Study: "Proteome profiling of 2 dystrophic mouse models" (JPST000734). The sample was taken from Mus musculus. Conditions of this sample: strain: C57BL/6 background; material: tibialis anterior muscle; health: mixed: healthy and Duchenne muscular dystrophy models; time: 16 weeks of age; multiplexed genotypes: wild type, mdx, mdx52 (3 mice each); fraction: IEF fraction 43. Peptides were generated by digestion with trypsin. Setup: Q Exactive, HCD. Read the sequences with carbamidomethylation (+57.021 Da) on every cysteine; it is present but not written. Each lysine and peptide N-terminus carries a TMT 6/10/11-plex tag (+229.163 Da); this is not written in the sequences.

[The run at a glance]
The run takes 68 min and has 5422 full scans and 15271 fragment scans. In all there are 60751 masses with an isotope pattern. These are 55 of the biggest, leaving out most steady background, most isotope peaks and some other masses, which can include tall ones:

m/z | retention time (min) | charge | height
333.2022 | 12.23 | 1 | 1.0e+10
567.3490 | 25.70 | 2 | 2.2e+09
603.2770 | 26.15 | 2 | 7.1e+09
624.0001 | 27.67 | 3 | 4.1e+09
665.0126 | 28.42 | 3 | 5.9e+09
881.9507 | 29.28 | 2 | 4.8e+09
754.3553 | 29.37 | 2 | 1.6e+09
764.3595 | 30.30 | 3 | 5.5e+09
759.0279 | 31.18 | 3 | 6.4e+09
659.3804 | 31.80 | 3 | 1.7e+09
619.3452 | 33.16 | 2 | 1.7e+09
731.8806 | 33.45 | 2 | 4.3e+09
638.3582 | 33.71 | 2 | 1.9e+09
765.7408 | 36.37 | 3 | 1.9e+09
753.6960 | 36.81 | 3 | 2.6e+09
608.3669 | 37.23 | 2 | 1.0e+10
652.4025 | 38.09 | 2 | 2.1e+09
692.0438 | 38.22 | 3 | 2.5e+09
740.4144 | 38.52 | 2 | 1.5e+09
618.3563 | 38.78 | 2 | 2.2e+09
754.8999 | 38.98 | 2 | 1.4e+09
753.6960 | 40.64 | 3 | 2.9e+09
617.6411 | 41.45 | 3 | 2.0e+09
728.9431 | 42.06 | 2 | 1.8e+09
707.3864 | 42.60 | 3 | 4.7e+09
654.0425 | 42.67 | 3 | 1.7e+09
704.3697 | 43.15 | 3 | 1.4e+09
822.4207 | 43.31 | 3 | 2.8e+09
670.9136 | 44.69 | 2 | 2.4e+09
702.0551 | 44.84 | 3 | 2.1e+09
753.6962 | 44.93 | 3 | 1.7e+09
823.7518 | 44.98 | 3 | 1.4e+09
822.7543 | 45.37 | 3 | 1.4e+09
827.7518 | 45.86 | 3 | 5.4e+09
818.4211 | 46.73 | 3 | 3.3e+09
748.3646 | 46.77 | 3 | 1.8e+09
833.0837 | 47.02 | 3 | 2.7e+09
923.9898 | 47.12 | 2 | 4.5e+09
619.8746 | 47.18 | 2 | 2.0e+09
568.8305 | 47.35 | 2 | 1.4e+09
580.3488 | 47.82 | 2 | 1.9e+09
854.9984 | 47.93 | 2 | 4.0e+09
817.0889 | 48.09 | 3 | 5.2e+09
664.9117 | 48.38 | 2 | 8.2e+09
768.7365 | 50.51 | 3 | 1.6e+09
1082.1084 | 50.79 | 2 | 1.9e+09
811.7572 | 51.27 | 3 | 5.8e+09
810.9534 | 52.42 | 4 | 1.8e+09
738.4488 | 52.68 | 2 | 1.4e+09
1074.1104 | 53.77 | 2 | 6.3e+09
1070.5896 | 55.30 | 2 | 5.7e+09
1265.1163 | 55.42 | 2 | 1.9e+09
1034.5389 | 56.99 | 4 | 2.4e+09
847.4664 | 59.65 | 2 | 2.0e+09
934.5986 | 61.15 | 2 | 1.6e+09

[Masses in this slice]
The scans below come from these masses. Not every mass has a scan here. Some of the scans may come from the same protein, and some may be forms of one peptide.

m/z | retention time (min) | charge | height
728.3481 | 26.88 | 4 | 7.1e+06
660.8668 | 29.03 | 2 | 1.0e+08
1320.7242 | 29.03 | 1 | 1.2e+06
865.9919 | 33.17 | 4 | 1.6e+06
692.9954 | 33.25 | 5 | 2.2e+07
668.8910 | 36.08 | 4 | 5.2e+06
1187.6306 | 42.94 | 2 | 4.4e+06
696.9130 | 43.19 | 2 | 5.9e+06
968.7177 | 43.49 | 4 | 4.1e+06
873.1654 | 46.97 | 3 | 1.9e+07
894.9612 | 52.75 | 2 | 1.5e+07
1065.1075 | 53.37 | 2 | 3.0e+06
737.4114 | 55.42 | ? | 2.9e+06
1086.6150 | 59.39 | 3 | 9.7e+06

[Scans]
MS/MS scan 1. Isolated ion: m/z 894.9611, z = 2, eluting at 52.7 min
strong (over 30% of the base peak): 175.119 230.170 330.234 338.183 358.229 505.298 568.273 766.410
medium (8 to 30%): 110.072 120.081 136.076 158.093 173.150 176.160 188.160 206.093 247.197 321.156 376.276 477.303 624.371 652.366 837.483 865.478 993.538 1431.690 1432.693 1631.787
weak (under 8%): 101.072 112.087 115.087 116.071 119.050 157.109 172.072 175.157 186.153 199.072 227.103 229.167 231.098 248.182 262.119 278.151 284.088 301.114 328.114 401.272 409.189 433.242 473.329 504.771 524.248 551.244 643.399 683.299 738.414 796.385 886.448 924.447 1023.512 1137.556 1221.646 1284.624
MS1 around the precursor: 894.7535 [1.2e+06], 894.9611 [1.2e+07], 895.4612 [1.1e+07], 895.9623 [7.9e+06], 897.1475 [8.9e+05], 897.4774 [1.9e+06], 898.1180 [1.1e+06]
Peaks accounted for:
* 175.119 = y1
* 338.183 = y2
* 568.273 = y4
* 683.299 = y5
* 796.385 = y6
* 924.447 = y7
* 1023.512 = y8
* 1137.556 = y9
* 1284.624 = y10
* 1431.690 = y11
* 358.229 = b1
* 505.298 = b2
* 652.366 = b3
* 766.410 = b4
* 865.478 = b5
* 993.538 = b6
* 1221.646 = b8
* 157.109 = y1-H2O
* 158.093 = y1-NH3
* 321.156 = y2-NH3
* 551.244 = y4-NH3
* 330.234 = a1
* 477.303 = a2
* 624.371 = a3
* 738.414 = a4
* 837.483 = a5
* 886.448 = prec-NH3++
* 231.098 = int(TE)
* 262.119 = int(FN)
* 409.189 = int(FFN)
* 101.072 = immonium Q
* 112.087 = immonium R-NH3
* 120.081 = immonium F
* 136.076 = immonium Y
* 230.170 = intact tag
* 1432.693 = y11 isotope
ID: QFFNVQLDTEYR
Reliability: confident
From: StAR-related lipid transfer protein 7, mitochondrial (Stard7, Q8R1R3)

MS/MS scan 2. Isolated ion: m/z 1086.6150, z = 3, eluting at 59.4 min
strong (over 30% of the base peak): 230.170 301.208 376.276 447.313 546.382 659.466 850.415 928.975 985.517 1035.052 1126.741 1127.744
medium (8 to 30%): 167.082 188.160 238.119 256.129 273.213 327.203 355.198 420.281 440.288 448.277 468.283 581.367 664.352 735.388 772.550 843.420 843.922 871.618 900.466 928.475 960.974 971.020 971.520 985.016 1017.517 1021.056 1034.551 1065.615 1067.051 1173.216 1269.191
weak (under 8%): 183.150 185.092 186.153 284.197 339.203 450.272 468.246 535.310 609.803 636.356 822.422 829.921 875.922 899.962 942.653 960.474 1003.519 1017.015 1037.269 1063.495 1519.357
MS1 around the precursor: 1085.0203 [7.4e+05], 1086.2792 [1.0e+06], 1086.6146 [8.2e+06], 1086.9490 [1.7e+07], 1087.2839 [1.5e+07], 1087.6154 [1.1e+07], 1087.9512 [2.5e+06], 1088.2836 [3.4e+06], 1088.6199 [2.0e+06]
Peaks accounted for:
* 376.276 = y1
* 447.313 = y2
* 546.382 = y3
* 659.466 = y4
* 772.550 = y5
* 871.618 = y6
* 942.653 = y7
* 1126.741 = y9
* 301.208 = b1
* 448.277 = b2
* 535.310 = b3
* 664.352 = b4
* 735.388 = b5
* 850.415 = b6
* 960.474 = b15++
* 1017.015 = b16++
* 273.213 = a1
* 420.281 = a2
* 636.356 = a4
* 822.422 = a6
* 167.082 = int(PS-H2O)
* 185.092 = int(PS)
* 238.119 = int(PSA-H2O)
* 256.129 = int(PSA)
* 284.197 = int(LGL)
* 339.203 = int(PLQ)
* 355.198 = int(VPSA)
* 468.246 = int(PLQE)
* 468.283 = int(PSAVL)
* 581.367 = int(PSAVLI)
* 230.170 = intact tag
* 1127.744 = y9 isotope
ID: AFSEADM[+15.9949]ERPLQELGLVPSAVLIVAK
Reliability: confident
From: UBX domain-containing protein 1 (Ubxn1, Q922Y1)

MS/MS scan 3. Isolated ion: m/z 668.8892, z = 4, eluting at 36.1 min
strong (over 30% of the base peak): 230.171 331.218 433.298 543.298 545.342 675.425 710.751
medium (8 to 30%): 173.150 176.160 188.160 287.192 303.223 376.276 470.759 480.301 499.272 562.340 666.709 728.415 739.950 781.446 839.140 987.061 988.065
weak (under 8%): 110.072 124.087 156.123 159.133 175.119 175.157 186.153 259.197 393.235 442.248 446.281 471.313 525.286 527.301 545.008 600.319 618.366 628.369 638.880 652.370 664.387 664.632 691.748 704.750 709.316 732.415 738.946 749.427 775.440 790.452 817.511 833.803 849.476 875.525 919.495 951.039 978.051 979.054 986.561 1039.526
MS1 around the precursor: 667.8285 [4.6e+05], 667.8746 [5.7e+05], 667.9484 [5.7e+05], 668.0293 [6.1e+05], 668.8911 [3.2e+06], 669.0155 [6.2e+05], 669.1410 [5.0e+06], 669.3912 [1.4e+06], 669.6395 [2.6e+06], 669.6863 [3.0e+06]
Peaks accounted for:
* 376.276 = y1
* 433.298 = y2
* 562.340 = y3
* 675.425 = y4
* 790.452 = y5
* 919.495 = y6
* 638.880 = y7++
* 817.511 = y8++
* 545.342 = y8+++
* 691.748 = y12+++
* 710.751 = y13+++
* 781.446 = y15+++
* 331.218 = b1
* 543.298 = b3
* 600.319 = b4
* 1039.526 = b8
* 628.369 = b11+++
* 666.709 = b12+++
* 525.286 = b3-H2O
* 303.223 = a1
* 664.387 = prec-H2O++++
* 664.632 = prec-NH3++++
* 230.171 = intact tag
ID: TPN[+0.9840]GPNIDKKEDLEGK
Reliability: confident
From: Heat shock protein 105 kDa (Hsph1, Q61699)

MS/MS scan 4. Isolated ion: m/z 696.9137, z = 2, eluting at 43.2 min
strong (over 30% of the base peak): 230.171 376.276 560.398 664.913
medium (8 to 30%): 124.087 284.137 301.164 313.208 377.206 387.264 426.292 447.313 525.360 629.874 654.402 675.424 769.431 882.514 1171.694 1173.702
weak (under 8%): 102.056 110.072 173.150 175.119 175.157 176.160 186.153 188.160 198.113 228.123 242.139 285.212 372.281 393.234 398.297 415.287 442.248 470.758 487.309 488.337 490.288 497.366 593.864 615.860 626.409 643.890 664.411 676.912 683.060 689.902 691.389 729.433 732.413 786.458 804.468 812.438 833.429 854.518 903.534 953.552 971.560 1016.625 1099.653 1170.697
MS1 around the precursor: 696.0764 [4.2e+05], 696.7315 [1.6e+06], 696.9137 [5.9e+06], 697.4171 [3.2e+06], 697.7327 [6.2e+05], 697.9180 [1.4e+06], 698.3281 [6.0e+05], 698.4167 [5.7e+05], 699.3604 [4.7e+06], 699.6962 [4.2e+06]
Peaks accounted for:
* 376.276 = y1
* 447.313 = y2
* 560.398 = y3
* 675.424 = y4
* 804.468 = y5
* 903.534 = y6
* 1016.625 = y7
* 377.206 = b1
* 490.288 = b2
* 833.429 = b5
* 786.458 = y5-H2O
* 426.292 = b2-CH4SO
* 525.360 = b3-CH4SO
* 654.402 = b4-CH4SO
* 769.431 = b5-CH4SO
* 882.514 = b6-CH4SO
* 953.552 = b7-CH4SO
* 664.913 = prec-CH4SO++
* 102.056 = immonium E
* 230.171 = intact tag
ID: M[+15.9949]LVEDIAK
Reliability: confident
From: Glutathione hydrolase 5 proenzyme (Ggt5, Q9Z2A9)

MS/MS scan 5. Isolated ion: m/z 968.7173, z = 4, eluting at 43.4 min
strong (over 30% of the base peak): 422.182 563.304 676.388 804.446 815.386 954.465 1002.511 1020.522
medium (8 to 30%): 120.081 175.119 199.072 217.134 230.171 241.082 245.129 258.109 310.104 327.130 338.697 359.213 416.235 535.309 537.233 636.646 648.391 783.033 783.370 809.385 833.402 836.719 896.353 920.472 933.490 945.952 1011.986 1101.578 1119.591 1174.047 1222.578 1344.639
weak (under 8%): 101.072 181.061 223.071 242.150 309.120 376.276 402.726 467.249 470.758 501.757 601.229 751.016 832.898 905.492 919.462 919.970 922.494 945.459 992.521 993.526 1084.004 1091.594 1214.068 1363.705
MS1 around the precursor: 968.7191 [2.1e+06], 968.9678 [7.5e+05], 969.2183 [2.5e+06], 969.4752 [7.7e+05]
Peaks accounted for:
* 175.119 = y1
* 422.182 = y3
* 896.353 = y8
* 832.898 = y13++
* 954.465 = y15++
* 636.646 = y15+++
* 1011.986 = y16++
* 1084.004 = y18++
* 836.719 = y21+++
* 359.213 = b1
* 416.235 = b2
* 563.304 = b3
* 676.388 = b4
* 804.446 = b5
* 933.490 = b6
* 1020.522 = b7
* 1119.591 = b8
* 1363.705 = b10
* 945.459 = y15-H2O++
* 945.952 = y15-NH3++
* 1002.511 = b7-H2O
* 1101.578 = b8-H2O
* 535.309 = a3
* 648.391 = a4
* 905.492 = a6
* 992.521 = a7
* 1091.594 = a8
* 217.134 = int(PF-CO)
* 242.150 = int(LQ)
* 245.129 = int(PF)
* 258.109 = int(QE)
* 601.229 = int(PPM[+15.9949]SGD)
* 101.072 = immonium Q
* 120.081 = immonium F
* 230.171 = intact tag
* 833.402 = y13++ isotope
* 993.526 = a7 isotope
ID: EGFLQESVPFPPM[+15.9949]SGDSRPGKQEGSSQDSCR as its M+1 isotope
Reliability: leaning
Alternatives: EGFLQESVPFP[+15.9949]PMSGDSRPGKQEGSSQDSCR as its M+1 isotope - doubtful; EGFLQESVPFPP[+15.9949]MSGDSRPGKQEGSSQDSCR as its M+1 isotope - doubtful
Same sequence; the site is what is uncertain.
From: Obscurin (Obscn, A2AAJ9)

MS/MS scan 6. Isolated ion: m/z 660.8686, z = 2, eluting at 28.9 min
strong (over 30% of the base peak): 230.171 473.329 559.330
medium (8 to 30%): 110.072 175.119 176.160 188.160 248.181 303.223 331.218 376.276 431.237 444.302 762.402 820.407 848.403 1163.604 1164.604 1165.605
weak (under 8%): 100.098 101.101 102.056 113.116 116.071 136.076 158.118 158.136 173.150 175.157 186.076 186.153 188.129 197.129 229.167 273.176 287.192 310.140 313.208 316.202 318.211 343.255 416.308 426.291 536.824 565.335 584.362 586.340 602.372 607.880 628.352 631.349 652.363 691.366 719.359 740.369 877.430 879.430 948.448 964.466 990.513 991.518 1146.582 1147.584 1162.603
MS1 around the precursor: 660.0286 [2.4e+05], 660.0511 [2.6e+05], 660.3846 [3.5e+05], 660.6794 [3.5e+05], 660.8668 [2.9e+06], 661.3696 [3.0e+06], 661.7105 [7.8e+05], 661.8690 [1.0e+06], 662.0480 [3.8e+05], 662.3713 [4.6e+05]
Peaks accounted for:
* 376.276 = y1
* 473.329 = y2
* 602.372 = y3
* 762.402 = y4
* 877.430 = y5
* 990.513 = y6
* 331.218 = b1
* 444.302 = b2
* 559.330 = b3
* 719.359 = b4
* 848.403 = b5
* 584.362 = y3-H2O
* 426.291 = b2-H2O
* 303.223 = a1
* 416.308 = a2
* 691.366 = a4
* 820.407 = a5
* 102.056 = immonium E
* 230.171 = intact tag
* 991.518 = y6 isotope
ID: TLDCEPK
Reliability: confident
From: Glutamine synthetase (Glul, P15105)

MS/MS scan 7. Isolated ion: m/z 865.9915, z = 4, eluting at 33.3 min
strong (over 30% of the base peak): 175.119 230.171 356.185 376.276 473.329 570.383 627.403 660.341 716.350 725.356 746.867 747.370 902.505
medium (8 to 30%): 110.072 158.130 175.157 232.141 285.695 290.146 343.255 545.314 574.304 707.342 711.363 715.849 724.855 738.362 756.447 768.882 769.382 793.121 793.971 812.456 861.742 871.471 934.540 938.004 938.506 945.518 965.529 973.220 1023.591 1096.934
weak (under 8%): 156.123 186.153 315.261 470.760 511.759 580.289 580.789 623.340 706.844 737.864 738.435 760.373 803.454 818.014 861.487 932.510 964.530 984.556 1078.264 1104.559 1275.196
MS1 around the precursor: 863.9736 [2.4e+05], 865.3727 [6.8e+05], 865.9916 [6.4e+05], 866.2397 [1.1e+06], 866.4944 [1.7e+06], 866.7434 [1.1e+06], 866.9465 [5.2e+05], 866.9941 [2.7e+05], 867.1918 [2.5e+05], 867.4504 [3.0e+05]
Peaks accounted for:
* 376.276 = y1
* 473.329 = y2
* 570.383 = y3
* 285.695 = y3++
* 627.403 = y4
* 756.447 = y5
* 871.471 = y6
* 984.556 = y7
* 938.004 = y13++
* 934.540 = y17+++
* 343.255 = b1
* 545.314 = b3
* 660.341 = b4
* 793.971 = b8++
* 902.505 = b16+++
* 945.518 = b17+++
* 964.530 = b18+++
* 738.435 = y5-H2O
* 315.261 = a1
* 861.487 = prec-H2O++++
* 861.742 = prec-NH3++++
* 230.171 = intact tag
* 938.506 = y13++ isotope
ID: LSDDKPKDSKSEETLDEGPPK
Reliability: confident
From: Peptidyl-prolyl cis-trans isomerase FKBP3 (Fkbp3, Q62446)

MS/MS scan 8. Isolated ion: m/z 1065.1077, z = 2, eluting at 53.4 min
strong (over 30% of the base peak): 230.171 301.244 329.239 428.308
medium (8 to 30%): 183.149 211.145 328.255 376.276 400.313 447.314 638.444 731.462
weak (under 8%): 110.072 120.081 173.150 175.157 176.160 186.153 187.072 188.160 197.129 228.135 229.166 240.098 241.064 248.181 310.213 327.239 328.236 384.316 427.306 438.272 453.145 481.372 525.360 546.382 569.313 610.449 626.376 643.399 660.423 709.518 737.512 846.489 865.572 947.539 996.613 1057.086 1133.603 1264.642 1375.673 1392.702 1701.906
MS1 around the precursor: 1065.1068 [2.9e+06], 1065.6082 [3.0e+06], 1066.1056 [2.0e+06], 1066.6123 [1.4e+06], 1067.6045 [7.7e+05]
Peaks accounted for:
* 376.276 = y1
* 447.314 = y2
* 546.382 = y3
* 660.423 = y4
* 731.462 = y5
* 846.489 = y6
* 947.539 = y7
* 1133.603 = y9
* 1264.642 = y10
* 1392.702 = y11
* 1701.906 = y14
* 329.239 = b1
* 428.308 = b2
* 525.360 = b3
* 638.444 = b4
* 737.512 = b5
* 865.572 = b6
* 996.613 = b7
* 643.399 = y4-NH3
* 1375.673 = y11-NH3
* 301.244 = a1
* 400.313 = a2
* 610.449 = a4
* 709.518 = a5
* 183.149 = int(PL-CO)
* 187.072 = int(GE)
* 197.129 = int(VP)
* 211.145 = int(PL)
* 228.135 = int(VQ)
* 310.213 = int(VPL)
* 438.272 = int(PLVQ)
* 569.313 = int(PLVQM)
* 230.171 = intact tag
ID: VVPLVQMGETDANVAK
Reliability: confident
From: Corrinoid adenosyltransferase MMAB (Mmab, Q9D273)

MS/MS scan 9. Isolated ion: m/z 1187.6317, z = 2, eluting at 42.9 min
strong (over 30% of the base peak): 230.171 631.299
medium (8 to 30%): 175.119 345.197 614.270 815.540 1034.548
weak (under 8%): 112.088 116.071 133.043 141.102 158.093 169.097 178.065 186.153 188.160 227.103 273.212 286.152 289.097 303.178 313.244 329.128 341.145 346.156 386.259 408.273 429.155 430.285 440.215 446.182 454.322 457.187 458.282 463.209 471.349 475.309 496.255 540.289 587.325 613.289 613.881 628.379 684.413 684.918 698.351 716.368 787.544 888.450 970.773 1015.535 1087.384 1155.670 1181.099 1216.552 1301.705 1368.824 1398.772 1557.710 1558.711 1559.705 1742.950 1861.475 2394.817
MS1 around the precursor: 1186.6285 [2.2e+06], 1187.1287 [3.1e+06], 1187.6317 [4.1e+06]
Peaks accounted for:
* 175.119 = y1
* 303.178 = y2
* 463.209 = y3
* 631.299 = y5
* 1557.710 = y13
* 345.197 = b1
* 458.282 = b2
* 815.540 = b3
* 1155.670 = b6
* 684.413 = b8++
* 158.093 = y1-NH3
* 286.152 = y2-NH3
* 446.182 = y3-NH3
* 614.270 = y5-NH3
* 430.285 = a2
* 787.544 = a3
* 141.102 = int(PA-CO)
* 169.097 = int(PA)
* 227.103 = int(PE)
* 289.097 = int(CQ)
* 329.128 = int(PAC)
* 341.145 = int(PEN)
* 440.215 = int(PENV)
* 457.187 = int(PACQ)
* 471.349 = int(LK)
* 112.088 = immonium R-NH3
* 133.043 = immonium C(cam)
* 230.171 = intact tag
* 684.918 = b8++ isotope
* 1558.711 = y13 isotope
* 1559.705 = y13 2nd isotope
ID: DLKPENVLVCDPACQR as its M+2 isotope
Reliability: fairly confident
Alternatives: DLKPEN[+0.9840]VLVCDPACQR as its M+1 isotope - doubtful
The 1 Da shift has two readings: isotope or deamidation.
From: Serine/threonine-protein kinase SBK2 (Sbk2, P0C5K1)

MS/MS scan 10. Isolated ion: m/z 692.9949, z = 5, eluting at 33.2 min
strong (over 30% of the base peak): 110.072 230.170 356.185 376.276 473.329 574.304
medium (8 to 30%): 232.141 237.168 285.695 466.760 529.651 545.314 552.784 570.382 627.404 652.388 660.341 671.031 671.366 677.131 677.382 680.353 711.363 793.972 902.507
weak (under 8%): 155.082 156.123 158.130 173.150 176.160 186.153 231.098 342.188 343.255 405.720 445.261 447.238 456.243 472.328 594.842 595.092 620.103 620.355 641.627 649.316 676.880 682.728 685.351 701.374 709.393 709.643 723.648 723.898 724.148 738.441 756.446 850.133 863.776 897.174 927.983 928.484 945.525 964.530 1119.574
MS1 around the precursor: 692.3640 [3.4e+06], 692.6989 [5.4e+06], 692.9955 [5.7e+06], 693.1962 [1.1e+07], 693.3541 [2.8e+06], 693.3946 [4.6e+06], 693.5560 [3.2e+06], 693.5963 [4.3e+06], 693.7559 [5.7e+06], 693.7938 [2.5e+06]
Same neutral mass as scan 7, in a different charge state and at about the same time. The peaks in common include scan 7's b17+++, b18+++, y1, y2, y3, y3++, y4 and y5.
Peaks accounted for:
* 376.276 = y1
* 473.329 = y2
* 237.168 = y2++
* 570.382 = y3
* 285.695 = y3++
* 627.404 = y4
* 756.446 = y5
* 343.255 = b1
* 545.314 = b3
* 660.341 = b4
* 793.972 = b8++
* 529.651 = b8+++
* 902.507 = b16+++
* 945.525 = b17+++
* 964.530 = b18+++
* 738.441 = y5-H2O
* 230.170 = intact tag
ID: LSDDKPKDSKSEETLDEGPPK
Reliability: fairly confident
From: Peptidyl-prolyl cis-trans isomerase FKBP3 (Fkbp3, Q62446)

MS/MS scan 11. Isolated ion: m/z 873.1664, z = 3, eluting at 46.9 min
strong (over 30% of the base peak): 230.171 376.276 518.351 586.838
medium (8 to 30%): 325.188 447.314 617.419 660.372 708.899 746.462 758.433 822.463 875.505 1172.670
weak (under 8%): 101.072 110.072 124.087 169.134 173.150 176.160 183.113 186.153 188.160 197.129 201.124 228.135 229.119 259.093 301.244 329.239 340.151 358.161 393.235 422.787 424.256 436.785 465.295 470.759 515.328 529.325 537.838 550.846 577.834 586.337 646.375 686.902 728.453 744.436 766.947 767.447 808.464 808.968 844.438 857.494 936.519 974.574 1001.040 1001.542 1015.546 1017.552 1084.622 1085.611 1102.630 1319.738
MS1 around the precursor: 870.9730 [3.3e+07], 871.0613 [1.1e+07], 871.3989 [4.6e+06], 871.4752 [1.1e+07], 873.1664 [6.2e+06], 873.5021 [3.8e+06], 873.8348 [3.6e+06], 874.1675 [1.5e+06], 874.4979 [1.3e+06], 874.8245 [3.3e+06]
Peaks accounted for:
* 376.276 = y1
* 447.314 = y2
* 518.351 = y3
* 617.419 = y4
* 746.462 = y5
* 875.505 = y6
* 974.574 = y7
* 1102.630 = y8
* 329.239 = b1
* 436.785 = b4++
* 465.295 = b5++
* 529.325 = b6++
* 1172.670 = b7
* 586.838 = b7++
* 1319.738 = b8
* 660.372 = b8++
* 708.899 = b9++
* 758.433 = b10++
* 822.463 = b11++
* 936.519 = b13++
* 1001.040 = b14++
* 728.453 = y5-H2O
* 857.494 = y6-H2O
* 1084.622 = y8-H2O
* 1085.611 = y8-NH3
* 577.834 = b7-H2O++
* 301.244 = a1
* 169.134 = int(PV-CO)
* 197.129 = int(PV)
* 201.124 = int(VE-CO)
* 228.135 = int(VQ)
* 229.119 = int(VE)
* 259.093 = int(EE)
* 325.188 = int(PVQ)
* 340.151 = int(VEE-H2O)
* 358.161 = int(VEE)
* 424.256 = int(PVQV)
* 101.072 = immonium Q
* 230.171 = intact tag
* 1001.542 = b14++ isotope
ID: VGKEGQDFPVQVEEVAAK
Reliability: confident
From: Obscurin (Obscn, A2AAJ9)

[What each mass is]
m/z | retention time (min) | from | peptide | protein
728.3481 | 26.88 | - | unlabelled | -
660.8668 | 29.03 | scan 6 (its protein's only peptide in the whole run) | TLDCEPK | Glul (rests on one peptide)
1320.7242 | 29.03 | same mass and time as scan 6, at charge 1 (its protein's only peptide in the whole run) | TLDCEPK | Glul (rests on one peptide)
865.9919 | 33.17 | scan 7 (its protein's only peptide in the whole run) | LSDDKPKDSKSEETLDEGPPK | Fkbp3 (rests on one peptide)
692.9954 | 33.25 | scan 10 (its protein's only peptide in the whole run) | LSDDKPKDSKSEETLDEGPPK | Fkbp3 (rests on one peptide)
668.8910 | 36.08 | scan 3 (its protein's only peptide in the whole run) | TPN[+0.9840]GPNIDKKEDLEGK | Hsph1 (rests on one peptide)
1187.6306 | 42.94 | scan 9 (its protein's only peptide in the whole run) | DLKPENVLVCDPACQR as its M+2 isotope | Sbk2 (rests on one peptide)
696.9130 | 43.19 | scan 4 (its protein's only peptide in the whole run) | M[+15.9949]LVEDIAK | Ggt5 (rests on one peptide)
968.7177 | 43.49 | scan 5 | EGFLQESVPFPPM[+15.9949]SGDSRPGKQEGSSQDSCR as its M+1 isotope (site uncertain) | Obscn
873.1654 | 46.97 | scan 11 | VGKEGQDFPVQVEEVAAK | Obscn
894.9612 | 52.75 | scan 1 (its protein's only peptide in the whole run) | QFFNVQLDTEYR | Stard7 (rests on one peptide)
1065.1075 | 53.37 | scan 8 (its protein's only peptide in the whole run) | VVPLVQMGETDANVAK | Mmab (rests on one peptide)
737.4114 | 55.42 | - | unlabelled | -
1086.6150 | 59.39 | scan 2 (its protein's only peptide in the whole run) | AFSEADM[+15.9949]ERPLQELGLVPSAVLIVAK | Ubxn1 (rests on one peptide)

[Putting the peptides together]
- Scans 5 and 11: 2 peptides of Obscurin (Obscn, A2AAJ9). These scans cover residues 2226-2243 and 7950-7980 of its 8886 residues.